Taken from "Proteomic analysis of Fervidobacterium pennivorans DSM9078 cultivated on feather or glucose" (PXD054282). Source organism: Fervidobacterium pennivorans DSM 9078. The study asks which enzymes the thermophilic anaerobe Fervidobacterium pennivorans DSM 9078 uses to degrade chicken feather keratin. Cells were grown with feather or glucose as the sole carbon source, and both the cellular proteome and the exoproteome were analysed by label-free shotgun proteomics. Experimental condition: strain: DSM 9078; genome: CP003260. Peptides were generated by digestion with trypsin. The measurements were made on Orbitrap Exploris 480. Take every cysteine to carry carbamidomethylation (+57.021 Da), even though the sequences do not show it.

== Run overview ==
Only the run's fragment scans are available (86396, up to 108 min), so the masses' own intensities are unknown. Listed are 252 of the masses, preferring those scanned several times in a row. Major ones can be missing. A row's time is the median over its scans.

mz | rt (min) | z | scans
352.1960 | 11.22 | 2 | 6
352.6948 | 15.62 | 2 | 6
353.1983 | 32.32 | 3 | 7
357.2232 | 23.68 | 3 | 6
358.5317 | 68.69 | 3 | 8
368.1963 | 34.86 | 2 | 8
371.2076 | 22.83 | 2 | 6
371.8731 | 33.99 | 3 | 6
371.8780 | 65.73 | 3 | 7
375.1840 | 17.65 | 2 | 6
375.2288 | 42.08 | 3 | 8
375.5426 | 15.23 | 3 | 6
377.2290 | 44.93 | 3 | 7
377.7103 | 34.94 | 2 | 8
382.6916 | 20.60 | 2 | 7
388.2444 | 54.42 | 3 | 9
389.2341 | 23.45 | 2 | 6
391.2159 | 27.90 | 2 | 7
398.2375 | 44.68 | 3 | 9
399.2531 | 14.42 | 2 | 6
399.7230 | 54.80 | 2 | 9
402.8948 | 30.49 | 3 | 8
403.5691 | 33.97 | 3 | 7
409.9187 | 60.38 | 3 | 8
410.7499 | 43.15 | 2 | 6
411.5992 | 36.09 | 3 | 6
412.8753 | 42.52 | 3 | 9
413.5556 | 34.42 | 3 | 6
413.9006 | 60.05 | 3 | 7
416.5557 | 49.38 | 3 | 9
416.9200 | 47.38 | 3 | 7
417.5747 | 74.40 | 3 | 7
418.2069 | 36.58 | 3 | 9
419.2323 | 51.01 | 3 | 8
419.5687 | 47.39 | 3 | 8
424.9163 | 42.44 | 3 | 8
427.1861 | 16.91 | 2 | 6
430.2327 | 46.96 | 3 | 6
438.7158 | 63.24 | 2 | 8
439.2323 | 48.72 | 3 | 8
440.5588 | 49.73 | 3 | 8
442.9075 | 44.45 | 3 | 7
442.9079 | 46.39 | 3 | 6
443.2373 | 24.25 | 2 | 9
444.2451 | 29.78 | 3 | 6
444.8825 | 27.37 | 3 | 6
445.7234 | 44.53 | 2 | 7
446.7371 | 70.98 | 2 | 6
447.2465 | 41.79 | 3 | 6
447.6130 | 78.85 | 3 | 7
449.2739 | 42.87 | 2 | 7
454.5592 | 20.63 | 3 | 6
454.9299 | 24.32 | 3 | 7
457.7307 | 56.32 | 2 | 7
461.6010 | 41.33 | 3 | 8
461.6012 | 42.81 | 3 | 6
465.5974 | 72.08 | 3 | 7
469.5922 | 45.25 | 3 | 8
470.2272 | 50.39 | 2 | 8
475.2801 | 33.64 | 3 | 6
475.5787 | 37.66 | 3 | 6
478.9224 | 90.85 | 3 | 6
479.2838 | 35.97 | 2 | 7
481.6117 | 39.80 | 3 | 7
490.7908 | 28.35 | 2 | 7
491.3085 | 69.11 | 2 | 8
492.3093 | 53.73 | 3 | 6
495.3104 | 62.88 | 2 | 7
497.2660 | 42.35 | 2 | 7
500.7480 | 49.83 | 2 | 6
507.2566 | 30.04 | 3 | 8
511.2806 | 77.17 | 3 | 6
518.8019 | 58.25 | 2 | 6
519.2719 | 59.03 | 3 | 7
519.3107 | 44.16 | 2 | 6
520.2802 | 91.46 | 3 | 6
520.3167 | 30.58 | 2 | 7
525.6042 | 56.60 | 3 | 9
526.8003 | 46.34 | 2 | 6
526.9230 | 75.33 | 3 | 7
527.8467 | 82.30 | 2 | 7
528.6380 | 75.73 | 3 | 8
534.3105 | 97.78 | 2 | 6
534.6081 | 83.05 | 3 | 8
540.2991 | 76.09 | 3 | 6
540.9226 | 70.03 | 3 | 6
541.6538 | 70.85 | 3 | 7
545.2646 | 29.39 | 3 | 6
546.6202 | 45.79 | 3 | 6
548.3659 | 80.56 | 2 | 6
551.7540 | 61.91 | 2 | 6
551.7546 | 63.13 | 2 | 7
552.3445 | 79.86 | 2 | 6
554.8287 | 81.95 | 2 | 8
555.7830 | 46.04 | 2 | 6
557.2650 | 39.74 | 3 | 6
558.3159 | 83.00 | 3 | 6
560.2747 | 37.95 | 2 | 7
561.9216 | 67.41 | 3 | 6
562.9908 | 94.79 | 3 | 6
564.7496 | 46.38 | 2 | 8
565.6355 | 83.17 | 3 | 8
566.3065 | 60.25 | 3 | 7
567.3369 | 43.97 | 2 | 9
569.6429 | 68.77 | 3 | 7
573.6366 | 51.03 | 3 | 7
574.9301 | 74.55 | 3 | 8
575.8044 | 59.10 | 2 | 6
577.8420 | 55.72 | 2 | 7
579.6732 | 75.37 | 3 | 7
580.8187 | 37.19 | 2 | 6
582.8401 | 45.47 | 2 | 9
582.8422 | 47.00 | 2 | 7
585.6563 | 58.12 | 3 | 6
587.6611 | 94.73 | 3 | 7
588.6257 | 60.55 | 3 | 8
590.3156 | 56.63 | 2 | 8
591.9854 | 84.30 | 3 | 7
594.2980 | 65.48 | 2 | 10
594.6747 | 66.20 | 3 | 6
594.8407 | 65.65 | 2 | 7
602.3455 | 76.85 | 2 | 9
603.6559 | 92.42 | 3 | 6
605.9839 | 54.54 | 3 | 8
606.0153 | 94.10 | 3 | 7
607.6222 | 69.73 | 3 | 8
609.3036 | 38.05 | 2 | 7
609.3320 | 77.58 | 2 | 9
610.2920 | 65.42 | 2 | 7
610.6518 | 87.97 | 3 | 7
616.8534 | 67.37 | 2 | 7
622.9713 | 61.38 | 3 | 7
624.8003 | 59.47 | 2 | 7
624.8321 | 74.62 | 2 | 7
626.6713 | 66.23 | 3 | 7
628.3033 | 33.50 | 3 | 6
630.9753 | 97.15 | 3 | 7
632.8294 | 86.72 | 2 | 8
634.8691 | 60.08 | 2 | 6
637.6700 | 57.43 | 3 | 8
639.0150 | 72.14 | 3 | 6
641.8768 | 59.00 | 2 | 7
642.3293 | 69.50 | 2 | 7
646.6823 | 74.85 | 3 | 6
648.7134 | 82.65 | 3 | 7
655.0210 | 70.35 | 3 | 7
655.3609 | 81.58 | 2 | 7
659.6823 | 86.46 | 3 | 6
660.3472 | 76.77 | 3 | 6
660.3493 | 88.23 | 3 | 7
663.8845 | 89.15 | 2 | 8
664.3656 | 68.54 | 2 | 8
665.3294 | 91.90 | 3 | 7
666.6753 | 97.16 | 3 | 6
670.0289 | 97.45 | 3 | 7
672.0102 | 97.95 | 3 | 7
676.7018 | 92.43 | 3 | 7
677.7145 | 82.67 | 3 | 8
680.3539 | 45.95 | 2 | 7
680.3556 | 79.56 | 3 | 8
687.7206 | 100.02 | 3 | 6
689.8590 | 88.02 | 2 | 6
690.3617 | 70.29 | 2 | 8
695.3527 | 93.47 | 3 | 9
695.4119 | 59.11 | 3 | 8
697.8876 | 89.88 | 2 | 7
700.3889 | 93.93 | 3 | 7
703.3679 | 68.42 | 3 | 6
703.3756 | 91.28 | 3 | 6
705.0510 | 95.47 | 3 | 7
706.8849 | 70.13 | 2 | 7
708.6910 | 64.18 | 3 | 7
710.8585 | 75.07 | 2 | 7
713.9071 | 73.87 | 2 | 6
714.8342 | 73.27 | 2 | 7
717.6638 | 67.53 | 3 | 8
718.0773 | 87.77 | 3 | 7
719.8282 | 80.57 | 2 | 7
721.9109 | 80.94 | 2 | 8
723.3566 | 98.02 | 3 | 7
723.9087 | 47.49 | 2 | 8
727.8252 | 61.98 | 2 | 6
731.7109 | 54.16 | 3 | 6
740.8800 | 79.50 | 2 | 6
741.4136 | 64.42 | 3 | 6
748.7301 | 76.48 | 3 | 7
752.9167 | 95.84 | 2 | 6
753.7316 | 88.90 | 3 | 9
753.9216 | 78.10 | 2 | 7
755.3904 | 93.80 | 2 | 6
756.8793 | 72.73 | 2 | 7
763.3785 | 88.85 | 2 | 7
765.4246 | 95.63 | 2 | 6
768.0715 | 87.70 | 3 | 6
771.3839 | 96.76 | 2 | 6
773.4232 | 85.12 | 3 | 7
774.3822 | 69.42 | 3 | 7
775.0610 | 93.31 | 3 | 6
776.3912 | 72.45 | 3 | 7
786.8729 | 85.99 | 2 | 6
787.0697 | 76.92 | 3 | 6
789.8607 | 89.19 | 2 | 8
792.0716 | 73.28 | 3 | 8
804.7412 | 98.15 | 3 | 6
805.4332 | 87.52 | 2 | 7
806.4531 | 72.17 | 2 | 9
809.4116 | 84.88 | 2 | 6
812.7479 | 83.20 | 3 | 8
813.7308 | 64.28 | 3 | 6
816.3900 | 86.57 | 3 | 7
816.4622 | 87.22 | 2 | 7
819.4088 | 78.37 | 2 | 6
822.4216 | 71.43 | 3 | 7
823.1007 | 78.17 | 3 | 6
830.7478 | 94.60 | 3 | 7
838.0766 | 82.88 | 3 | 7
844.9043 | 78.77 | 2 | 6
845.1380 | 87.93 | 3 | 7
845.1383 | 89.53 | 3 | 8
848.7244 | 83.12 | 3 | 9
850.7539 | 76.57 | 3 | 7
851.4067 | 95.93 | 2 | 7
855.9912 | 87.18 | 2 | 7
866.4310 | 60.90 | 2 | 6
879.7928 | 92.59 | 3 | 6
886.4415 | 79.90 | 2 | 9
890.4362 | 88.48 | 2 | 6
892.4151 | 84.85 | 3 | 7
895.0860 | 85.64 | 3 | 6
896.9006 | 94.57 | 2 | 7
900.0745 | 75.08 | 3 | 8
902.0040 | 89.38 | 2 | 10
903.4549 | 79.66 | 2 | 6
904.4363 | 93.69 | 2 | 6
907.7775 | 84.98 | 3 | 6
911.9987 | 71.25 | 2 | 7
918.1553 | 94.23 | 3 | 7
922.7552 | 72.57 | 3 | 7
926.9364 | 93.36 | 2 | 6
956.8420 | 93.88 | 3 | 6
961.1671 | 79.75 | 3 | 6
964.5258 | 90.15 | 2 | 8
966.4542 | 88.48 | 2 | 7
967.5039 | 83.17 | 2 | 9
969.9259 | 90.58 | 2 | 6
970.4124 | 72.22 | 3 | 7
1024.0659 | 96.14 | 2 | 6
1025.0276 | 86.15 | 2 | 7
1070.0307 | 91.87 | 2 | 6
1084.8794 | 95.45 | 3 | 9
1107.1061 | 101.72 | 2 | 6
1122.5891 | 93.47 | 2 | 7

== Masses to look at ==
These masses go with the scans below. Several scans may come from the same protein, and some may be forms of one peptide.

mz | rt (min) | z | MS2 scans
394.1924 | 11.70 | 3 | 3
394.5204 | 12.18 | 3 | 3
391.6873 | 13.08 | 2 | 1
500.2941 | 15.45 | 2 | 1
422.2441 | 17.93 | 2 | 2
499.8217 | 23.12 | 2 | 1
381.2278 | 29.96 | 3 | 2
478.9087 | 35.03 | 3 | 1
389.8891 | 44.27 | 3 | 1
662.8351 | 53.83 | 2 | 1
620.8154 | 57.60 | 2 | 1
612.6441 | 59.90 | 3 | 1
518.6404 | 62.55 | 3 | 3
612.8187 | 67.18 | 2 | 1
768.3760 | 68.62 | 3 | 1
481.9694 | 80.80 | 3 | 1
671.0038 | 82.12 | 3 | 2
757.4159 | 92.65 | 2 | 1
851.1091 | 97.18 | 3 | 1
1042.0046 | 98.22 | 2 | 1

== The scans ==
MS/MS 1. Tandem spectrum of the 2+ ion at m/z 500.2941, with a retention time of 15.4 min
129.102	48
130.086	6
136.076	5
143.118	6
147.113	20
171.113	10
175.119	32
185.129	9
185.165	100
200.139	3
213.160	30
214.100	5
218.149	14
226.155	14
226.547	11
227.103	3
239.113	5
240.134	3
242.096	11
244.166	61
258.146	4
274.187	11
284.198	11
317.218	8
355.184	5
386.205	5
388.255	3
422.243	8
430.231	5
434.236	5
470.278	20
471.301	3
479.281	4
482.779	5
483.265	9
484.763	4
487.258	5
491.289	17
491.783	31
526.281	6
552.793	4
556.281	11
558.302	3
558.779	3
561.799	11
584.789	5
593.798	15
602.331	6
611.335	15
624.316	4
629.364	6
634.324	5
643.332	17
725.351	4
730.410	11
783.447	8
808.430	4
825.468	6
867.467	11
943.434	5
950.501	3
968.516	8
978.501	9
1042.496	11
Hits: unassigned
Part of the spectrum fits: VIVAM(ox)THTAKGEPK, charge 3, m/z 499.94; its peaks: y1 147.113, b2 213.160, y2 244.166, y4 430.231, y6 629.364, y7 730.410, y8 867.467, y9 968.516

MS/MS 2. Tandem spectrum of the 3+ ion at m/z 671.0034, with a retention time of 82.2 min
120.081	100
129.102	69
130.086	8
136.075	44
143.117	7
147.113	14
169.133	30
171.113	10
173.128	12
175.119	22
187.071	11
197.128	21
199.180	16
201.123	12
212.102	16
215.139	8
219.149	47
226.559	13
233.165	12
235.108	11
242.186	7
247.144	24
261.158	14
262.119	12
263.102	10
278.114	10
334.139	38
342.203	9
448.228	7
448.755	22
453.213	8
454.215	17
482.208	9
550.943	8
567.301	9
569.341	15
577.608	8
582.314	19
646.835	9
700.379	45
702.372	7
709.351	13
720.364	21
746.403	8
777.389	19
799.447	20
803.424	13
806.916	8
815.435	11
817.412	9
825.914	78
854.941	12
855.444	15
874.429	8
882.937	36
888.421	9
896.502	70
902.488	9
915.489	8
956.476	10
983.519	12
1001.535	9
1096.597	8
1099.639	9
Hits: unidentified

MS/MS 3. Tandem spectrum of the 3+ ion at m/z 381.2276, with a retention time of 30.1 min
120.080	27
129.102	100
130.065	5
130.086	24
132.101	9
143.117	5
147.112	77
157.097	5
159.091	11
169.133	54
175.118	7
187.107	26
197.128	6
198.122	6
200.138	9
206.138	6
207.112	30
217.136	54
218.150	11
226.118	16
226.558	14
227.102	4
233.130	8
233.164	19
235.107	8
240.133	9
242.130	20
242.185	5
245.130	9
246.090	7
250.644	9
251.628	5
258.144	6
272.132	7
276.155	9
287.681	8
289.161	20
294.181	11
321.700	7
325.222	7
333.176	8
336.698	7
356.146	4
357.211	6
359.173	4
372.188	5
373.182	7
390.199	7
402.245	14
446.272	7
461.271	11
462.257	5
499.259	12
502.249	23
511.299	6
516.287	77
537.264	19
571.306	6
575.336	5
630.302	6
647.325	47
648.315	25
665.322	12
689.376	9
Hits: no reliable match

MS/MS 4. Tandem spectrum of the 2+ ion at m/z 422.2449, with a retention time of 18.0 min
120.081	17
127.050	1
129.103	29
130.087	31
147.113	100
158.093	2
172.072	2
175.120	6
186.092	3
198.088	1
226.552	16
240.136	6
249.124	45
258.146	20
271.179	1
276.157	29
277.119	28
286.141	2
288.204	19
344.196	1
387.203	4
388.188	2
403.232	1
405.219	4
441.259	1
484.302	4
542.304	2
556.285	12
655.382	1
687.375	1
Hits:
- GNIRDLR, 90%
Peaks accounted for:
120.081	17	n/a
127.050	1	n/a
129.103	29	n/a
130.087	31	n/a
147.113	100	n/a
158.093	2	y1-NH3
172.072	2	b2
175.120	6	y1
186.092	3	n/a
198.088	1	n/a
226.552	16	n/a
240.136	6	n/a
249.124	45	n/a
258.146	20	n/a
271.179	1	y2-NH3
276.157	29	n/a
277.119	28	n/a
286.141	2	n/a
288.204	19	y2
344.196	1	n/a
387.203	4	n/a
388.188	2	n/a
403.232	1	y3
405.219	4	n/a
441.259	1	b4
484.302	4	n/a
542.304	2	y4-NH3
556.285	12	b5
655.382	1	n/a
687.375	1	n/a

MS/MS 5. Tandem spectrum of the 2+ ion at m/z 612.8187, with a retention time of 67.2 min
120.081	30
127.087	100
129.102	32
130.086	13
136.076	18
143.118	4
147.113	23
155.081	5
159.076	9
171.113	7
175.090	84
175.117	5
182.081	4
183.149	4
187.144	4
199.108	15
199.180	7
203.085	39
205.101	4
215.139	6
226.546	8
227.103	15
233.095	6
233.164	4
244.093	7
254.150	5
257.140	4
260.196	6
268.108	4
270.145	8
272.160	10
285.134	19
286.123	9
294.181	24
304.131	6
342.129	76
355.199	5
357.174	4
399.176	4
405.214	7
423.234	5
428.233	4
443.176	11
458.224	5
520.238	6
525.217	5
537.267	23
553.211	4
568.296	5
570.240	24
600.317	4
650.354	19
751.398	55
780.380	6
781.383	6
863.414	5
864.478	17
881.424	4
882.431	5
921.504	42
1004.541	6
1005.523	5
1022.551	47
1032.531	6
Hits:
- AMTGLTLNEFK, 99%
Peaks accounted for:
120.081	30	imm. F
127.087	100	n/a
129.102	32	y1-H2O
130.086	13	y1-NH3
136.076	18	n/a
143.118	4	int GL-CO
147.113	23	y1
155.081	5	n/a
159.076	9	int TG
171.113	7	int GL
175.090	84	a2
175.117	5	n/a
182.081	4	n/a
183.149	4	n/a
187.144	4	int LT-CO
199.108	15	n/a
199.180	7	n/a
203.085	39	b2
205.101	4	int MT-CO
215.139	6	int LT
226.546	8	n/a
227.103	15	n/a
233.095	6	int MT
233.164	4	n/a
244.093	7	int NE
254.150	5	int TGL-H2O
257.140	4	n/a
260.196	6	n/a
268.108	4	n/a
270.145	8	n/a
272.160	10	int TGL
285.134	19	n/a
286.123	9	b3-H2O
294.181	24	y2
304.131	6	b3
342.129	76	n/a
355.199	5	n/a
357.174	4	int LNE
399.176	4	n/a
405.214	7	y3-H2O
423.234	5	n/a
428.233	4	n/a
443.176	11	n/a
458.224	5	int TLNE
520.238	6	y4-NH3
525.217	5	n/a
537.267	23	y4
553.211	4	n/a
568.296	5	y10-H2O(2+)
570.240	24	n/a
600.317	4	n/a
650.354	19	y5
751.398	55	y6
780.380	6	n/a
781.383	6	n/a
863.414	5	n/a
864.478	17	y7
881.424	4	n/a
882.431	5	n/a
921.504	42	y8
1004.541	6	y9-H2O
1005.523	5	y9-NH3
1022.551	47	y9
1032.531	6	n/a

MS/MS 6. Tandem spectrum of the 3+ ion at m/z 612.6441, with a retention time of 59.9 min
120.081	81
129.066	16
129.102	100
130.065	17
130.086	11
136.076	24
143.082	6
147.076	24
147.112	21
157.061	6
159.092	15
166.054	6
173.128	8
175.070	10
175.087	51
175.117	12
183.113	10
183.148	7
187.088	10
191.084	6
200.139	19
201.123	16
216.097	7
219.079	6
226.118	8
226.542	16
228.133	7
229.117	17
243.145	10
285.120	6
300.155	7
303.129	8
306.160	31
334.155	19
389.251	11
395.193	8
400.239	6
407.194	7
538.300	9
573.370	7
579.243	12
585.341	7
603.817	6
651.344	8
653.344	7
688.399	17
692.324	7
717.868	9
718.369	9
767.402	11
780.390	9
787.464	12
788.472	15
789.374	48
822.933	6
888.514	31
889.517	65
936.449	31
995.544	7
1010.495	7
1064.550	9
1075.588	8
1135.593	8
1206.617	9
Hits:
- SSQVEVAAKFPIGDMEK, 99%
Peaks accounted for:
120.081	81	imm. F
129.066	16	n/a
129.102	100	y1-H2O
130.065	17	n/a
130.086	11	y1-NH3
136.076	24	n/a
143.082	6	n/a
147.076	24	a2
147.112	21	y1
157.061	6	b2-H2O
159.092	15	n/a
166.054	6	n/a
173.128	8	n/a
175.070	10	b2
175.087	51	n/a
175.117	12	n/a
183.113	10	n/a
183.148	7	n/a
187.088	10	n/a
191.084	6	n/a
200.139	19	n/a
201.123	16	n/a
216.097	7	n/a
219.079	6	n/a
226.118	8	n/a
226.542	16	n/a
228.133	7	n/a
229.117	17	n/a
243.145	10	n/a
285.120	6	b3-H2O
300.155	7	int EVA
303.129	8	b3
306.160	31	n/a
334.155	19	n/a
389.251	11	n/a
395.193	8	y7(2+)
400.239	6	n/a
407.194	7	y3
538.300	9	n/a
573.370	7	n/a
579.243	12	y5
585.341	7	n/a
603.817	6	y11(2+)
651.344	8	n/a
653.344	7	y12(2+)
688.399	17	n/a
692.324	7	y6
717.868	9	y13(2+)
718.369	9	y13(2+) 13C
767.402	11	y14(2+)
780.390	9	n/a
787.464	12	n/a
788.472	15	n/a
789.374	48	y7
822.933	6	n/a
888.514	31	n/a
889.517	65	n/a
936.449	31	y8
995.544	7	n/a
1010.495	7	n/a
1064.550	9	y9
1075.588	8	n/a
1135.593	8	y10
1206.617	9	y11

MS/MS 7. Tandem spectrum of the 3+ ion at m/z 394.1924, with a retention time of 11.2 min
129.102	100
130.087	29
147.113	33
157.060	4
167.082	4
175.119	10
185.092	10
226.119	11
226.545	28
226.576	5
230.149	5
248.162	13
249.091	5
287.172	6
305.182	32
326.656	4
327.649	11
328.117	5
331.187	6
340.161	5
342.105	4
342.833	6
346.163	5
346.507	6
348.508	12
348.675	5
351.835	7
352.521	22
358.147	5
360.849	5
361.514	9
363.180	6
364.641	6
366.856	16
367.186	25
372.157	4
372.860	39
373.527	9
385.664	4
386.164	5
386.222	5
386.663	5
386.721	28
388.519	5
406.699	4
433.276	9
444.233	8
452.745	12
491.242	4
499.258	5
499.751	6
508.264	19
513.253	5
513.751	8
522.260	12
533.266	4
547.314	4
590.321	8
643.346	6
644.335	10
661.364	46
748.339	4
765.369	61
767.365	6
Hits:
- M(ox)EDKNNKGTK, 99%
Peaks accounted for:
129.102	100	y1-H2O
130.087	29	y1-NH3
147.113	33	y1
157.060	4	n/a
167.082	4	n/a
175.119	10	n/a
185.092	10	n/a
226.119	11	n/a
226.545	28	n/a
226.576	5	n/a
230.149	5	y2-H2O
248.162	13	y2
249.091	5	a2
287.172	6	y3-H2O
305.182	32	y3
326.656	4	n/a
327.649	11	n/a
328.117	5	b3-CH4SO
331.187	6	y6(2+)
340.161	5	n/a
342.105	4	n/a
342.833	6	n/a
346.163	5	n/a
346.507	6	n/a
348.508	12	n/a
348.675	5	n/a
351.835	7	n/a
352.521	22	n/a
358.147	5	n/a
360.849	5	n/a
361.514	9	n/a
363.180	6	n/a
364.641	6	n/a
366.856	16	n/a
367.186	25	n/a
372.157	4	n/a
372.860	39	p-CH4SO(3+)
373.527	9	n/a
385.664	4	n/a
386.164	5	n/a
386.222	5	y7-H2O(2+)
386.663	5	n/a
386.721	28	y7-NH3(2+)
388.519	5	p-NH3(3+)
406.699	4	n/a
433.276	9	y4
444.233	8	y8-NH3(2+)
452.745	12	y8(2+)
491.242	4	n/a
499.258	5	n/a
499.751	6	n/a
508.264	19	y9-H2O(2+)
513.253	5	n/a
513.751	8	n/a
522.260	12	n/a
533.266	4	n/a
547.314	4	y5
590.321	8	n/a
643.346	6	y6-H2O
644.335	10	y6-NH3
661.364	46	y6
748.339	4	n/a
765.369	61	n/a
767.365	6	n/a

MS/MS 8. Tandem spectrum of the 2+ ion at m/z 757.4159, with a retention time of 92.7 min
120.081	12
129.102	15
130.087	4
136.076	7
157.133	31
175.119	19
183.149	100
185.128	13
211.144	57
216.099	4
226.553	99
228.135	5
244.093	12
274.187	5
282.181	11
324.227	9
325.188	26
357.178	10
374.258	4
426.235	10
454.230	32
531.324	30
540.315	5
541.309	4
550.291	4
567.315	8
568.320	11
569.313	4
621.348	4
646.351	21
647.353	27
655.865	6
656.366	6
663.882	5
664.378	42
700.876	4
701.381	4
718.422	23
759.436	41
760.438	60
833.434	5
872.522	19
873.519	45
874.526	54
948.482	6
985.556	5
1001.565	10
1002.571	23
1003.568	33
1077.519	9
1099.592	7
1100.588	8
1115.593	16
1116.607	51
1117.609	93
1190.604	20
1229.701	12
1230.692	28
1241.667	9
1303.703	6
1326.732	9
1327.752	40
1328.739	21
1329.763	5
Hits: unassigned

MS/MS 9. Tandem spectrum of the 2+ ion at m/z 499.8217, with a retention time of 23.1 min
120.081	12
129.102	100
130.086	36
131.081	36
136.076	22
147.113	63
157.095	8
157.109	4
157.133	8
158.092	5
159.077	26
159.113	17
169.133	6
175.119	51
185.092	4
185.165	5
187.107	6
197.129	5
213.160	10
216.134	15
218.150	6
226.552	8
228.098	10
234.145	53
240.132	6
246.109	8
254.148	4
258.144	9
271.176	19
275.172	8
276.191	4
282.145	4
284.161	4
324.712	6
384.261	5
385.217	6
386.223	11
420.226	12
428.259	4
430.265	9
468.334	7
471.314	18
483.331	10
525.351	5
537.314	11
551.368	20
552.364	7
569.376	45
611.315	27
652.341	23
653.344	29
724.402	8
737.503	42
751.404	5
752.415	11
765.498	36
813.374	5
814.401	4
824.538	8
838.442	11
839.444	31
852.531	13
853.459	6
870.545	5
Hits:
- RIVVTPVSK, 98%
Peaks accounted for:
120.081	12	n/a
129.102	100	y1-H2O
130.086	36	y1-NH3
131.081	36	n/a
136.076	22	n/a
147.113	63	y1
157.095	8	n/a
157.109	4	n/a
157.133	8	n/a
158.092	5	n/a
159.077	26	n/a
159.113	17	n/a
169.133	6	n/a
175.119	51	n/a
185.092	4	n/a
185.165	5	n/a
187.107	6	n/a
197.129	5	n/a
213.160	10	n/a
216.134	15	y2-H2O
218.150	6	n/a
226.552	8	n/a
228.098	10	n/a
234.145	53	y2
240.132	6	n/a
246.109	8	n/a
254.148	4	n/a
258.144	9	n/a
271.176	19	n/a
275.172	8	n/a
276.191	4	n/a
282.145	4	n/a
284.161	4	int PVS
324.712	6	b6-H2O(2+)
384.261	5	n/a
385.217	6	n/a
386.223	11	n/a
420.226	12	n/a
428.259	4	n/a
430.265	9	y4
468.334	7	b4
471.314	18	n/a
483.331	10	n/a
525.351	5	n/a
537.314	11	n/a
551.368	20	b5-H2O
552.364	7	n/a
569.376	45	b5
611.315	27	n/a
652.341	23	n/a
653.344	29	n/a
724.402	8	n/a
737.503	42	a7
751.404	5	n/a
752.415	11	n/a
765.498	36	b7
813.374	5	n/a
814.401	4	n/a
824.538	8	a8
838.442	11	n/a
839.444	31	n/a
852.531	13	b8
853.459	6	n/a
870.545	5	n/a

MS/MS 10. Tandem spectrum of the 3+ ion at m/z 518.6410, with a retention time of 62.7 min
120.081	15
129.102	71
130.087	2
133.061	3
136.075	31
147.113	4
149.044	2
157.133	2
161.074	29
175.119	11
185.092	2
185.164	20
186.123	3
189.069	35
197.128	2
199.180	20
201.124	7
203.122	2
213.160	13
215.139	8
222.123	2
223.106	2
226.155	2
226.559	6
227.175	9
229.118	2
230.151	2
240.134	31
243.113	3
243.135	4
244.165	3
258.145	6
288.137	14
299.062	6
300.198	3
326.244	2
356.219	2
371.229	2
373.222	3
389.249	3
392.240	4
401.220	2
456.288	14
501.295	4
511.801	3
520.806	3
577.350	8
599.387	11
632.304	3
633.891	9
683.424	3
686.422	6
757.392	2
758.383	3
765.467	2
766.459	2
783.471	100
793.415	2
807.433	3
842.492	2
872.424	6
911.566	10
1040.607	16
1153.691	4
Hits:
- GMVIIEKPSPLTLR, 99%
Peaks accounted for:
120.081	15	n/a
129.102	71	n/a
130.087	2	n/a
133.061	3	n/a
136.075	31	n/a
147.113	4	n/a
149.044	2	n/a
157.133	2	n/a
161.074	29	a2
175.119	11	y1
185.092	2	int PS
185.164	20	int VI-CO
186.123	3	y3-H2O(2+)
189.069	35	b2
197.128	2	int LT-H2O
199.180	20	int II-CO
201.124	7	n/a
203.122	2	n/a
213.160	13	int VI
215.139	8	int LT
222.123	2	n/a
223.106	2	n/a
226.155	2	int KP
226.559	6	n/a
227.175	9	int II
229.118	2	n/a
230.151	2	int EK-CO
240.134	31	int EK-H2O
243.113	3	n/a
243.135	4	int IE
244.165	3	n/a
258.145	6	int EK
288.137	14	b3
299.062	6	n/a
300.198	3	y5(2+)
326.244	2	int VII
356.219	2	int IIE
371.229	2	int IEK
373.222	3	n/a
389.249	3	y3
392.240	4	y7(2+)
401.220	2	b4
456.288	14	y8(2+)
501.295	4	n/a
511.801	3	y9-H2O(2+)
520.806	3	y9(2+)
577.350	8	y10(2+)
599.387	11	y5
632.304	3	n/a
633.891	9	y11(2+)
683.424	3	y12(2+)
686.422	6	y6
757.392	2	n/a
758.383	3	n/a
765.467	2	y7-H2O
766.459	2	n/a
783.471	100	y7
793.415	2	n/a
807.433	3	n/a
842.492	2	n/a
872.424	6	n/a
911.566	10	y8
1040.607	16	y9
1153.691	4	y10

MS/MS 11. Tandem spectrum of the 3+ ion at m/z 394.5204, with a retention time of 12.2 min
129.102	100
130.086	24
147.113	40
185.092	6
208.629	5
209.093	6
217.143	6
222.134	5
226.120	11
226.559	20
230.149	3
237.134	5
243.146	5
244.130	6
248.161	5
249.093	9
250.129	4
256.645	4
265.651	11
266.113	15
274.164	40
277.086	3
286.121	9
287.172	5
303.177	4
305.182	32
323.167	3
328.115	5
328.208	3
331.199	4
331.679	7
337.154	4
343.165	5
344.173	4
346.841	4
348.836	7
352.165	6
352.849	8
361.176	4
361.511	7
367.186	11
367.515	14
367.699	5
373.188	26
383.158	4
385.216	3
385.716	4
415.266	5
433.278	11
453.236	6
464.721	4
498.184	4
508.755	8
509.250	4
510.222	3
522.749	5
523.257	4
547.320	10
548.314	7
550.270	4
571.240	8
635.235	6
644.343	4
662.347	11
Compared with scan 7, this peptide measures about 0.98 Da heavier. Shared peaks include that scan's y1, y2, y3, y4 and y5. Moved by the same mass, divided by the ion's charge: that scan's y6 to 662.347, y6(2+) to 331.679, y8(2+) to 453.236.
Hits:
- M(ox)EDKN(deam)NKGTK, 95%
Peaks accounted for:
129.102	100	y1-H2O
130.086	24	y1-NH3
147.113	40	y1
185.092	6	n/a
208.629	5	y4-NH3(2+)
209.093	6	n/a
217.143	6	y4(2+)
222.134	5	n/a
226.120	11	n/a
226.559	20	n/a
230.149	3	y2-H2O
237.134	5	n/a
243.146	5	int NK
244.130	6	int DK
248.161	5	y2
249.093	9	a2
250.129	4	n/a
256.645	4	n/a
265.651	11	y5-NH3(2+)
266.113	15	n/a
274.164	40	y5(2+)
277.086	3	b2
286.121	9	n/a
287.172	5	y3-H2O
303.177	4	n/a
305.182	32	y3
323.167	3	y6-NH3(2+)
328.115	5	b3-CH4SO
328.208	3	n/a
331.199	4	n/a
331.679	7	y6(2+)
337.154	4	n/a
343.165	5	n/a
344.173	4	n/a
346.841	4	n/a
348.836	7	n/a
352.165	6	n/a
352.849	8	n/a
361.176	4	n/a
361.511	7	n/a
367.186	11	n/a
367.515	14	n/a
367.699	5	n/a
373.188	26	p-CH4SO(3+)
383.158	4	n/a
385.216	3	n/a
385.716	4	n/a
415.266	5	y4-H2O
433.278	11	y4
453.236	6	y8(2+)
464.721	4	n/a
498.184	4	n/a
508.755	8	y9-H2O(2+)
509.250	4	y9-NH3(2+)
510.222	3	n/a
522.749	5	n/a
523.257	4	n/a
547.320	10	y5
548.314	7	n/a
550.270	4	n/a
571.240	8	b5-CH4SO
635.235	6	b5
644.343	4	y6-H2O
662.347	11	y6

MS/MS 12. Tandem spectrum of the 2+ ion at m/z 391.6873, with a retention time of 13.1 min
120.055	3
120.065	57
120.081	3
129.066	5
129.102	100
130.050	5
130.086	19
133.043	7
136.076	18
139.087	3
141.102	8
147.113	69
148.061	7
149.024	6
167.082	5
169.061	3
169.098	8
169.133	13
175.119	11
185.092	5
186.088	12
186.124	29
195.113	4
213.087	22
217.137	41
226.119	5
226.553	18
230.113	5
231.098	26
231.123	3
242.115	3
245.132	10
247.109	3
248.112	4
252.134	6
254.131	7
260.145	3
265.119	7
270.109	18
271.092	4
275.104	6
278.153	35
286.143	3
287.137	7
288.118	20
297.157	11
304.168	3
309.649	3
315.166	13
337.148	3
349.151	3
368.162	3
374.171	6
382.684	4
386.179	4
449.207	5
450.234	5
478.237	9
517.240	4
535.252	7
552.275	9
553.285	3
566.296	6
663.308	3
Hits:
- GKEYGQT, 75%
Peaks accounted for:
120.055	3	n/a
120.065	57	y1
120.081	3	n/a
129.066	5	n/a
129.102	100	n/a
130.050	5	n/a
130.086	19	n/a
133.043	7	n/a
136.076	18	imm. Y
139.087	3	n/a
141.102	8	n/a
147.113	69	n/a
148.061	7	n/a
149.024	6	n/a
167.082	5	n/a
169.061	3	n/a
169.098	8	b2-NH3
169.133	13	n/a
175.119	11	n/a
185.092	5	n/a
186.088	12	n/a
186.124	29	b2
195.113	4	n/a
213.087	22	n/a
217.137	41	n/a
226.119	5	n/a
226.553	18	n/a
230.113	5	y2-H2O
231.098	26	y2-NH3
231.123	3	n/a
242.115	3	n/a
245.132	10	n/a
247.109	3	n/a
248.112	4	n/a
252.134	6	n/a
254.131	7	n/a
260.145	3	n/a
265.119	7	n/a
270.109	18	n/a
271.092	4	n/a
275.104	6	n/a
278.153	35	n/a
286.143	3	n/a
287.137	7	y3-H2O
288.118	20	y3-NH3
297.157	11	b3-H2O
304.168	3	n/a
309.649	3	n/a
315.166	13	b3
337.148	3	n/a
349.151	3	int YGQ
368.162	3	n/a
374.171	6	n/a
382.684	4	p-H2O(2+)
386.179	4	n/a
449.207	5	n/a
450.234	5	n/a
478.237	9	n/a
517.240	4	b5-H2O
535.252	7	b5
552.275	9	n/a
553.285	3	n/a
566.296	6	n/a
663.308	3	b6

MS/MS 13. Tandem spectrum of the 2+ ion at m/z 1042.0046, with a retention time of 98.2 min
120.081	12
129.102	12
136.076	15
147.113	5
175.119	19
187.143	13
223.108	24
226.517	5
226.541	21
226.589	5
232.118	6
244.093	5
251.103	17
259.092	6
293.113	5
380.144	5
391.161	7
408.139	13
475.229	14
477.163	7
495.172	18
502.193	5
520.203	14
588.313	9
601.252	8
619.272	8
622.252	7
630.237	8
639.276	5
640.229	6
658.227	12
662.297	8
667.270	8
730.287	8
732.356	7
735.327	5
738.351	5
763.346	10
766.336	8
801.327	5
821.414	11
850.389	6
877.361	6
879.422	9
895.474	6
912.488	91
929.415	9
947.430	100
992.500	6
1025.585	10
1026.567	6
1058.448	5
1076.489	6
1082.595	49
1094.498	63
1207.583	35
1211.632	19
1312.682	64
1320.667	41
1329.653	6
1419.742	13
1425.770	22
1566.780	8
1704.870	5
Hits:
- SYEDYITEGLPNLLANDR, 99%
Peaks accounted for:
120.081	12	n/a
129.102	12	n/a
136.076	15	imm. Y
147.113	5	n/a
175.119	19	y1
187.143	13	n/a
223.108	24	a2
226.517	5	n/a
226.541	21	n/a
226.589	5	n/a
232.118	6	n/a
244.093	5	n/a
251.103	17	b2
259.092	6	n/a
293.113	5	int YE
380.144	5	b3
391.161	7	n/a
408.139	13	int YED
475.229	14	y4
477.163	7	b4-H2O
495.172	18	b4
502.193	5	n/a
520.203	14	n/a
588.313	9	y5
601.252	8	n/a
619.272	8	n/a
622.252	7	n/a
630.237	8	a5
639.276	5	n/a
640.229	6	b5-H2O
658.227	12	b5
662.297	8	n/a
667.270	8	n/a
730.287	8	n/a
732.356	7	n/a
735.327	5	n/a
738.351	5	n/a
763.346	10	n/a
766.336	8	n/a
801.327	5	n/a
821.414	11	n/a
850.389	6	n/a
877.361	6	n/a
879.422	9	n/a
895.474	6	y8-NH3
912.488	91	y8
929.415	9	n/a
947.430	100	n/a
992.500	6	n/a
1025.585	10	y9
1026.567	6	n/a
1058.448	5	b9
1076.489	6	n/a
1082.595	49	y10
1094.498	63	n/a
1207.583	35	n/a
1211.632	19	y11
1312.682	64	y12
1320.667	41	n/a
1329.653	6	n/a
1419.742	13	n/a
1425.770	22	y13
1566.780	8	n/a
1704.870	5	n/a

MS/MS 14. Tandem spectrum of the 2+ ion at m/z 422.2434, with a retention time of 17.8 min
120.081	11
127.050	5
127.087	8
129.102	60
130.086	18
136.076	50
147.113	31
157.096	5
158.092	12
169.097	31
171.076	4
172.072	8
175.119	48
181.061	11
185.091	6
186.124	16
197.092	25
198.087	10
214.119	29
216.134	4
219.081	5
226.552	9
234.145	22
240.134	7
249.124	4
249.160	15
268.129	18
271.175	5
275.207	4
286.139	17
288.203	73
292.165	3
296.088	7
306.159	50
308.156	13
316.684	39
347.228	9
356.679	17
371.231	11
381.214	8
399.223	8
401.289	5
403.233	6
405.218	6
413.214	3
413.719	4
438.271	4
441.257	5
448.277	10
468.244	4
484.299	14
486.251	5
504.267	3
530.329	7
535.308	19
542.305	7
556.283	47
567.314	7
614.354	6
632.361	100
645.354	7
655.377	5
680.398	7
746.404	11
The same precursor as scan 4 and at about the same time. Recurring here: that scan's b2, b4, b5, y1, y2 and y3.
Hits:
- GNIRDLR, 90%
Peaks accounted for:
120.081	11	n/a
127.050	5	n/a
127.087	8	n/a
129.102	60	n/a
130.086	18	n/a
136.076	50	n/a
147.113	31	n/a
157.096	5	n/a
158.092	12	y1-NH3
169.097	31	n/a
171.076	4	n/a
172.072	8	b2
175.119	48	y1
181.061	11	n/a
185.091	6	n/a
186.124	16	n/a
197.092	25	n/a
198.087	10	n/a
214.119	29	n/a
216.134	4	n/a
219.081	5	n/a
226.552	9	n/a
234.145	22	n/a
240.134	7	n/a
249.124	4	n/a
249.160	15	n/a
268.129	18	b3-NH3
271.175	5	y2-NH3
275.207	4	n/a
286.139	17	n/a
288.203	73	y2
292.165	3	n/a
296.088	7	n/a
306.159	50	n/a
308.156	13	n/a
316.684	39	n/a
347.228	9	n/a
356.679	17	n/a
371.231	11	n/a
381.214	8	n/a
399.223	8	n/a
401.289	5	n/a
403.233	6	y3
405.218	6	n/a
413.214	3	n/a
413.719	4	n/a
438.271	4	n/a
441.257	5	b4
448.277	10	n/a
468.244	4	n/a
484.299	14	n/a
486.251	5	n/a
504.267	3	n/a
530.329	7	n/a
535.308	19	n/a
542.305	7	y4-NH3
556.283	47	b5
567.314	7	n/a
614.354	6	n/a
632.361	100	n/a
645.354	7	n/a
655.377	5	n/a
680.398	7	n/a
746.404	11	n/a
Likely also present: VNPSTISK, charge 2, m/z 423.24; its peaks: y1 147.113, b2 214.119, y2 234.145, y3 347.228, y4 448.277, y5 535.308, y6 632.361, y7 746.404

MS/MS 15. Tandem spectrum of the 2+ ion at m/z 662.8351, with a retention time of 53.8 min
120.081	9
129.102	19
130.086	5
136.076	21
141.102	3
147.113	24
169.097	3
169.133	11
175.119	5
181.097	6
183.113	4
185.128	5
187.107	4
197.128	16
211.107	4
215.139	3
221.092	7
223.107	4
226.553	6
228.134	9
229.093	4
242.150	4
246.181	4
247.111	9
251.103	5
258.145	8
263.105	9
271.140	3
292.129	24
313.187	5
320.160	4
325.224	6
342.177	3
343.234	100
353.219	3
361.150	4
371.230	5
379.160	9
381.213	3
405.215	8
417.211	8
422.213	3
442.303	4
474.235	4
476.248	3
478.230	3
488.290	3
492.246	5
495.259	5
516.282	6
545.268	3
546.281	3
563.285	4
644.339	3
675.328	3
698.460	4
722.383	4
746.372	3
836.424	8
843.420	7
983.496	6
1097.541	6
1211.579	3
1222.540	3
Hits:
- INNFNNLNSFK, 99%
Peaks accounted for:
120.081	9	imm. F
129.102	19	y1-H2O
130.086	5	y1-NH3
136.076	21	n/a
141.102	3	n/a
147.113	24	y1
169.097	3	n/a
169.133	11	n/a
175.119	5	n/a
181.097	6	n/a
183.113	4	n/a
185.128	5	n/a
187.107	4	n/a
197.128	16	n/a
211.107	4	b2-NH3
215.139	3	n/a
221.092	7	n/a
223.107	4	n/a
226.553	6	n/a
228.134	9	b2
229.093	4	n/a
242.150	4	n/a
246.181	4	n/a
247.111	9	n/a
251.103	5	n/a
258.145	8	n/a
263.105	9	n/a
271.140	3	n/a
292.129	24	n/a
313.187	5	n/a
320.160	4	n/a
325.224	6	n/a
342.177	3	b3
343.234	100	n/a
353.219	3	n/a
361.150	4	n/a
371.230	5	n/a
379.160	9	n/a
381.213	3	y3
405.215	8	n/a
417.211	8	n/a
422.213	3	n/a
442.303	4	n/a
474.235	4	n/a
476.248	3	n/a
478.230	3	y4-NH3
488.290	3	n/a
492.246	5	y8(2+)
495.259	5	y4
516.282	6	n/a
545.268	3	n/a
546.281	3	n/a
563.285	4	n/a
644.339	3	n/a
675.328	3	n/a
698.460	4	n/a
722.383	4	y6
746.372	3	n/a
836.424	8	y7
843.420	7	n/a
983.496	6	y8
1097.541	6	y9
1211.579	3	y10
1222.540	3	n/a

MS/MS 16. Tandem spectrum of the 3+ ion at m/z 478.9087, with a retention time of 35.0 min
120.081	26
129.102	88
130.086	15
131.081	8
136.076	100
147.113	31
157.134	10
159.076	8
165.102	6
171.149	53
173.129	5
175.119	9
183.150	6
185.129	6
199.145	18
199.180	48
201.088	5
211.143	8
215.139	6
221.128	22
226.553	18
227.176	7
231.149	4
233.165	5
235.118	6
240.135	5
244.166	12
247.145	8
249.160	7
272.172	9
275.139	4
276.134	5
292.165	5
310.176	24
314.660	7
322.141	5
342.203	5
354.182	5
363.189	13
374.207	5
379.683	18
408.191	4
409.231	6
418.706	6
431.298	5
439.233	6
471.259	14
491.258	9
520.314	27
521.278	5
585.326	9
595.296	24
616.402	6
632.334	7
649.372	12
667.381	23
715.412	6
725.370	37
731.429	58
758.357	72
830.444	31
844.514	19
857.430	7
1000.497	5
Hits:
- TGYIFQPHTSAGR, 99%
Peaks accounted for:
120.081	26	imm. F
129.102	88	n/a
130.086	15	n/a
131.081	8	a2
136.076	100	imm. Y
147.113	31	n/a
157.134	10	n/a
159.076	8	b2
165.102	6	n/a
171.149	53	n/a
173.129	5	n/a
175.119	9	y1
183.150	6	n/a
185.129	6	n/a
199.145	18	n/a
199.180	48	n/a
201.088	5	n/a
211.143	8	n/a
215.139	6	n/a
221.128	22	n/a
226.553	18	n/a
227.176	7	n/a
231.149	4	n/a
233.165	5	n/a
235.118	6	n/a
240.135	5	n/a
244.166	12	n/a
247.145	8	n/a
249.160	7	n/a
272.172	9	n/a
275.139	4	n/a
276.134	5	n/a
292.165	5	n/a
310.176	24	n/a
314.660	7	y6(2+)
322.141	5	b3
342.203	5	n/a
354.182	5	y7-H2O(2+)
363.189	13	y7(2+)
374.207	5	n/a
379.683	18	n/a
408.191	4	n/a
409.231	6	n/a
418.706	6	y8-NH3(2+)
431.298	5	n/a
439.233	6	n/a
471.259	14	n/a
491.258	9	y5
520.314	27	n/a
521.278	5	n/a
585.326	9	n/a
595.296	24	n/a
616.402	6	n/a
632.334	7	n/a
649.372	12	n/a
667.381	23	n/a
715.412	6	n/a
725.370	37	y7
731.429	58	n/a
758.357	72	n/a
830.444	31	n/a
844.514	19	n/a
857.430	7	n/a
1000.497	5	y9
Likely also present: KYFPIYK, charge 2, m/z 479.77; its peaks: y1 147.113, b2 292.165, y2 310.176, b3 439.233, y4 520.314, b5 649.372, y5 667.381, y6 830.444

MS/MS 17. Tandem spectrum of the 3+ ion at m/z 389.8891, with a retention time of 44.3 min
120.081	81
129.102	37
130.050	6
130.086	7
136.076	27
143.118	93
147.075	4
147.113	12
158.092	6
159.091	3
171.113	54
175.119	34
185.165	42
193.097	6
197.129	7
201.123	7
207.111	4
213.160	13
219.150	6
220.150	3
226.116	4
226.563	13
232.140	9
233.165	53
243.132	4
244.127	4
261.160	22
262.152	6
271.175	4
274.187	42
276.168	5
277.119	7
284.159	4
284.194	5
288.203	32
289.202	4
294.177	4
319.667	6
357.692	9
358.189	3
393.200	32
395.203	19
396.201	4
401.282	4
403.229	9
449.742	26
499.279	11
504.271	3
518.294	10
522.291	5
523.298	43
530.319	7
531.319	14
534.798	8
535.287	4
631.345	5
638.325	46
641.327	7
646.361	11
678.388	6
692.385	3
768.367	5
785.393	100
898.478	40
Hits:
- VAVIFDKYGR, 99%
Peaks accounted for:
120.081	81	imm. F
129.102	37	n/a
130.050	6	n/a
130.086	7	n/a
136.076	27	imm. Y
143.118	93	a2
147.075	4	n/a
147.113	12	n/a
158.092	6	y1-NH3
159.091	3	n/a
171.113	54	b2
175.119	34	y1
185.165	42	int VI-CO
193.097	6	n/a
197.129	7	n/a
201.123	7	n/a
207.111	4	n/a
213.160	13	int VI
219.150	6	n/a
220.150	3	n/a
226.116	4	n/a
226.563	13	n/a
232.140	9	y2
233.165	53	int IF-CO
243.132	4	n/a
244.127	4	int DK
261.160	22	int IF
262.152	6	y4(2+)
271.175	4	n/a
274.187	42	n/a
276.168	5	n/a
277.119	7	n/a
284.159	4	n/a
284.194	5	int AVI
288.203	32	n/a
289.202	4	n/a
294.177	4	n/a
319.667	6	y5(2+)
357.692	9	n/a
358.189	3	n/a
393.200	32	y6(2+)
395.203	19	y3
396.201	4	n/a
401.282	4	n/a
403.229	9	n/a
449.742	26	y7(2+)
499.279	11	y8(2+)
504.271	3	n/a
518.294	10	n/a
522.291	5	n/a
523.298	43	y4
530.319	7	n/a
531.319	14	n/a
534.798	8	y9(2+)
535.287	4	n/a
631.345	5	n/a
638.325	46	y5
641.327	7	n/a
646.361	11	n/a
678.388	6	n/a
692.385	3	n/a
768.367	5	y6-NH3
785.393	100	y6
898.478	40	y7

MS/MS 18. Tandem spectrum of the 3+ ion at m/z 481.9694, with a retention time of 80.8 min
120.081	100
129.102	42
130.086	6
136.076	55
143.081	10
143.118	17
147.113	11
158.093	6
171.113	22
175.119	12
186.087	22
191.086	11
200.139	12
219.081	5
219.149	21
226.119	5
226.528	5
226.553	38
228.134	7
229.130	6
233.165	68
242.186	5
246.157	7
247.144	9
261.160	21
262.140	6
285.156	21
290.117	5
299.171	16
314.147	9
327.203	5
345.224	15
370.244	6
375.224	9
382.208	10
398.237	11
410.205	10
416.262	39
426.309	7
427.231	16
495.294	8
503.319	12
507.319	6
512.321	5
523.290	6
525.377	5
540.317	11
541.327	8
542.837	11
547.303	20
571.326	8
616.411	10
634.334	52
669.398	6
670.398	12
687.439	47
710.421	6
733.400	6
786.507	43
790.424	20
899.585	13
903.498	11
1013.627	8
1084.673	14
Hits:
- LFVANLVALKLDK, 99%
Peaks accounted for:
120.081	100	imm. F
129.102	42	y1-H2O
130.086	6	y1-NH3
136.076	55	n/a
143.081	10	n/a
143.118	17	n/a
147.113	11	y1
158.093	6	n/a
171.113	22	n/a
175.119	12	n/a
186.087	22	n/a
191.086	11	n/a
200.139	12	n/a
219.081	5	n/a
219.149	21	n/a
226.119	5	n/a
226.528	5	n/a
226.553	38	n/a
228.134	7	n/a
229.130	6	n/a
233.165	68	a2
242.186	5	n/a
246.157	7	n/a
247.144	9	n/a
261.160	21	b2
262.140	6	y2
285.156	21	int VAN
290.117	5	n/a
299.171	16	int ANL
314.147	9	n/a
327.203	5	int NLV
345.224	15	n/a
370.244	6	n/a
375.224	9	y3
382.208	10	n/a
398.237	11	int VANL
410.205	10	n/a
416.262	39	n/a
426.309	7	int ALKL
427.231	16	n/a
495.294	8	n/a
503.319	12	y4
507.319	6	y9(2+)
512.321	5	n/a
523.290	6	n/a
525.377	5	n/a
540.317	11	n/a
541.327	8	n/a
542.837	11	y10(2+)
547.303	20	n/a
571.326	8	n/a
616.411	10	n/a
634.334	52	n/a
669.398	6	n/a
670.398	12	n/a
687.439	47	y6
710.421	6	n/a
733.400	6	n/a
786.507	43	y7
790.424	20	n/a
899.585	13	y8
903.498	11	n/a
1013.627	8	y9
1084.673	14	y10

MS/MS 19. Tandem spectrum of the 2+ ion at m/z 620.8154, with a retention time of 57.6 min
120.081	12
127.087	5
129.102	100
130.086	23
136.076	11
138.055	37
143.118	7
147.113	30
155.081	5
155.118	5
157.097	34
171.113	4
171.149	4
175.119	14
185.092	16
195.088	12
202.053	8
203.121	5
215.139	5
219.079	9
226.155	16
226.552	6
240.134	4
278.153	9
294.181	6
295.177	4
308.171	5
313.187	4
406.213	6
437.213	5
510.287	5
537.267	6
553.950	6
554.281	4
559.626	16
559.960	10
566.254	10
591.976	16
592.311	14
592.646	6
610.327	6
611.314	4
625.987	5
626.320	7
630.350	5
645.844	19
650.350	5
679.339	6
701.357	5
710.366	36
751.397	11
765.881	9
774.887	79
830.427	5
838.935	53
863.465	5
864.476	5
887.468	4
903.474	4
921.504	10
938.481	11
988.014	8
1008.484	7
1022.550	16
Against scan 5, this peptide measures about 15.99 Da heavier. Shared peaks include scan 5's y1, y2, y4, y5, y6, y7, y8 and y9. Shifted by that mass: that scan's b2 to 219.079.
Hits:
- AM(ox)TGLTLNEFK, 99%
Peaks accounted for:
120.081	12	imm. F
127.087	5	n/a
129.102	100	y1-H2O
130.086	23	y1-NH3
136.076	11	n/a
138.055	37	n/a
143.118	7	n/a
147.113	30	y1
155.081	5	b2-CH4SO
155.118	5	n/a
157.097	34	n/a
171.113	4	n/a
171.149	4	n/a
175.119	14	n/a
185.092	16	n/a
195.088	12	n/a
202.053	8	n/a
203.121	5	n/a
215.139	5	n/a
219.079	9	b2
226.155	16	n/a
226.552	6	n/a
240.134	4	n/a
278.153	9	n/a
294.181	6	y2
295.177	4	n/a
308.171	5	n/a
313.187	4	n/a
406.213	6	n/a
437.213	5	n/a
510.287	5	n/a
537.267	6	y4
553.950	6	n/a
554.281	4	n/a
559.626	16	n/a
559.960	10	n/a
566.254	10	n/a
591.976	16	n/a
592.311	14	n/a
592.646	6	n/a
610.327	6	n/a
611.314	4	n/a
625.987	5	n/a
626.320	7	n/a
630.350	5	n/a
645.844	19	n/a
650.350	5	y5
679.339	6	n/a
701.357	5	n/a
710.366	36	n/a
751.397	11	y6
765.881	9	n/a
774.887	79	n/a
830.427	5	n/a
838.935	53	n/a
863.465	5	n/a
864.476	5	y7
887.468	4	n/a
903.474	4	n/a
921.504	10	y8
938.481	11	n/a
988.014	8	n/a
1008.484	7	n/a
1022.550	16	y9

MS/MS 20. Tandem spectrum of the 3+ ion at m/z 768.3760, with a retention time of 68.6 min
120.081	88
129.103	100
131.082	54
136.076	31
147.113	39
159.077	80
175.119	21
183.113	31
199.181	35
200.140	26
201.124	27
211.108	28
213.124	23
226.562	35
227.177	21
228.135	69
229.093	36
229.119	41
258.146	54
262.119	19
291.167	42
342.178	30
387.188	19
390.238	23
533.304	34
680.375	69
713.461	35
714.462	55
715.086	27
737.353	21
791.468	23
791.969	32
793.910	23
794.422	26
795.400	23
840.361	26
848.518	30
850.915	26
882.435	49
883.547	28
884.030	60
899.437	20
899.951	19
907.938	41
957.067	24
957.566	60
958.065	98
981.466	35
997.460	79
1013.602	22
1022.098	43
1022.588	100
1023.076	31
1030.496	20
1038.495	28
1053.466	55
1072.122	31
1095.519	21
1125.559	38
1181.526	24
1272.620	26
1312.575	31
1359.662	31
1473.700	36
Relative to scan 15, this peptide measures about 978.45 Da heavier. Recurring here: that scan's b2 and b3. Shifted by that mass, divided by the ion's charge: that scan's y1 to 1125.559 (y10 here), y3 to 1359.662 (y12 here), y4 to 1473.700 (y13 here), y8(2+) to 981.466 (y17(2+) here).
Hits:
- INNFNNLNSFKDSDFGTISR, 99%
Peaks accounted for:
120.081	88	imm. F
129.103	100	n/a
131.082	54	n/a
136.076	31	n/a
147.113	39	n/a
159.077	80	n/a
175.119	21	y1
183.113	31	n/a
199.181	35	n/a
200.140	26	a2
201.124	27	n/a
211.108	28	b2-NH3
213.124	23	n/a
226.562	35	n/a
227.177	21	n/a
228.135	69	b2
229.093	36	n/a
229.119	41	n/a
258.146	54	n/a
262.119	19	n/a
291.167	42	n/a
342.178	30	b3
387.188	19	n/a
390.238	23	n/a
533.304	34	y5
680.375	69	y6
713.461	35	n/a
714.462	55	n/a
715.086	27	n/a
737.353	21	y13(2+)
791.468	23	n/a
791.969	32	n/a
793.910	23	n/a
794.422	26	n/a
795.400	23	y7
840.361	26	n/a
848.518	30	n/a
850.915	26	y15(2+)
882.435	49	y8
883.547	28	n/a
884.030	60	n/a
899.437	20	n/a
899.951	19	n/a
907.938	41	y16(2+)
957.067	24	n/a
957.566	60	n/a
958.065	98	n/a
981.466	35	y17(2+)
997.460	79	y9
1013.602	22	n/a
1022.098	43	n/a
1022.588	100	n/a
1023.076	31	n/a
1030.496	20	n/a
1038.495	28	y18(2+)
1053.466	55	n/a
1072.122	31	n/a
1095.519	21	y19(2+)
1125.559	38	y10
1181.526	24	n/a
1272.620	26	y11
1312.575	31	n/a
1359.662	31	y12
1473.700	36	y13

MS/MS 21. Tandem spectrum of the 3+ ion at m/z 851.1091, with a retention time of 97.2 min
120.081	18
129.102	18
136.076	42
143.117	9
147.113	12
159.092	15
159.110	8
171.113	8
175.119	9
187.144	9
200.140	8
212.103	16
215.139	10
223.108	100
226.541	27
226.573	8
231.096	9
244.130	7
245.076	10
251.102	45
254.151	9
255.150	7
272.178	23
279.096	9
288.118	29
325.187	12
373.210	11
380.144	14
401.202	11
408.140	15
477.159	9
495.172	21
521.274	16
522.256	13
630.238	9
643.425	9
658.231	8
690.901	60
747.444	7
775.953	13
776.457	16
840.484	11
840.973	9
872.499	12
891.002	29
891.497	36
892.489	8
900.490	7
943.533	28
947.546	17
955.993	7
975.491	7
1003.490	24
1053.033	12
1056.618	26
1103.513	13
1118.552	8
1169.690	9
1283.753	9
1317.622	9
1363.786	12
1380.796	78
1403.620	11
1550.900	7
Against scan 13, the neutral mass is about 468.31 Da heavier. Shared peaks include that scan's b2, b3, b4 and b5. Moved by the same mass: that scan's y1 to 643.425 (y5 here), y4 to 943.533 (y8 here), y5 to 1056.618 (y9 here), y8 to 1380.796 (y12 here), y10 to 1550.900 (y14 here).
Hits:
- SYEDYITEGLPNLLANDRINLK, 99%
Peaks accounted for:
120.081	18	n/a
129.102	18	y1-H2O
136.076	42	imm. Y
143.117	9	int GL-CO
147.113	12	y1
159.092	15	n/a
159.110	8	n/a
171.113	8	int GL
175.119	9	n/a
187.144	9	int IT-CO
200.140	8	n/a
212.103	16	int PN
215.139	10	int IT
223.108	100	a2
226.541	27	n/a
226.573	8	n/a
231.096	9	int TE
244.130	7	n/a
245.076	10	int ED
251.102	45	b2
254.151	9	n/a
255.150	7	n/a
272.178	23	n/a
279.096	9	int DY
288.118	29	int TEG
325.187	12	int LPN
373.210	11	n/a
380.144	14	b3
401.202	11	int ITEG
408.140	15	int YED
477.159	9	b4-H2O
495.172	21	b4
521.274	16	n/a
522.256	13	n/a
630.238	9	a5
643.425	9	y5
658.231	8	b5
690.901	60	y12(2+)
747.444	7	y13(2+)
775.953	13	y14(2+)
776.457	16	y14(2+) 13C
840.484	11	y15(2+)
840.973	9	n/a
872.499	12	y7
891.002	29	y16(2+)
891.497	36	y16(2+) 13C
892.489	8	n/a
900.490	7	n/a
943.533	28	y8
947.546	17	y17(2+)
955.993	7	n/a
975.491	7	n/a
1003.490	24	n/a
1053.033	12	n/a
1056.618	26	y9
1103.513	13	n/a
1118.552	8	n/a
1169.690	9	y10
1283.753	9	y11
1317.622	9	n/a
1363.786	12	n/a
1380.796	78	y12
1403.620	11	n/a
1550.900	7	y14

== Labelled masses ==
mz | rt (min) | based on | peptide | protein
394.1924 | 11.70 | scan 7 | M(ox)EDKNNKGTK | Biotin transporter (H9UBV6)
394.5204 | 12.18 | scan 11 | M(ox)EDKN(deam)NKGTK | Biotin transporter (H9UBV6)
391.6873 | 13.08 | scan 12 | GKEYGQT (uncertain) | Biotin transporter (H9UBV6), if the peptide is right
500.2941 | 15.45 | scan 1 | no label | -
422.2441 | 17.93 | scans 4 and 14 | GNIRDLR | Biotin transporter (H9UBV6)
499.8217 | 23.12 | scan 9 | RIVVTPVSK | hrcA
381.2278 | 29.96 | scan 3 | no label | -
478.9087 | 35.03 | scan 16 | TGYIFQPHTSAGR | hrcA
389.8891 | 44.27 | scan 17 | VAVIFDKYGR | hrcA
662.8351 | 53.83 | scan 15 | INNFNNLNSFK | hrcA
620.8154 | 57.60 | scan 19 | AM(ox)TGLTLNEFK | hrcA
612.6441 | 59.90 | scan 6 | SSQVEVAAKFPIGDMEK | hrcA
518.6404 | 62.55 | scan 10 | GMVIIEKPSPLTLR | hrcA
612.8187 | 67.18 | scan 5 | AMTGLTLNEFK | hrcA
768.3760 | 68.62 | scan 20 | INNFNNLNSFKDSDFGTISR | hrcA
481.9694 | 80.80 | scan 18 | LFVANLVALKLDK | Biotin transporter (H9UBV6)
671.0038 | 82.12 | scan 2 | no label | -
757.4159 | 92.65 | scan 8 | no label | -
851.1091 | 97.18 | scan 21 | SYEDYITEGLPNLLANDRINLK | hrcA
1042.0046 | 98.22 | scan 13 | SYEDYITEGLPNLLANDR | hrcA

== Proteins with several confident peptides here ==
- Scans 4, 7, 11, 14 and 18: 3 peptides of Biotin transporter (Ferpe_0887, H9UBV6). These scans cover residues 1-17 and 163-175 of its 185 residues. Scan 12 may belong here too.
- Scans 5, 6, 9, 10, 13, 15, 16, 17, 19, 20 and 21: 10 peptides of Heat-inducible transcription repressor HrcA (hrcA, H9UEI4). These scans cover residues 56-68, 93-109, 124-137, 140-148, 185-195, 205-224, 237-258 and 314-323 of its 349 residues.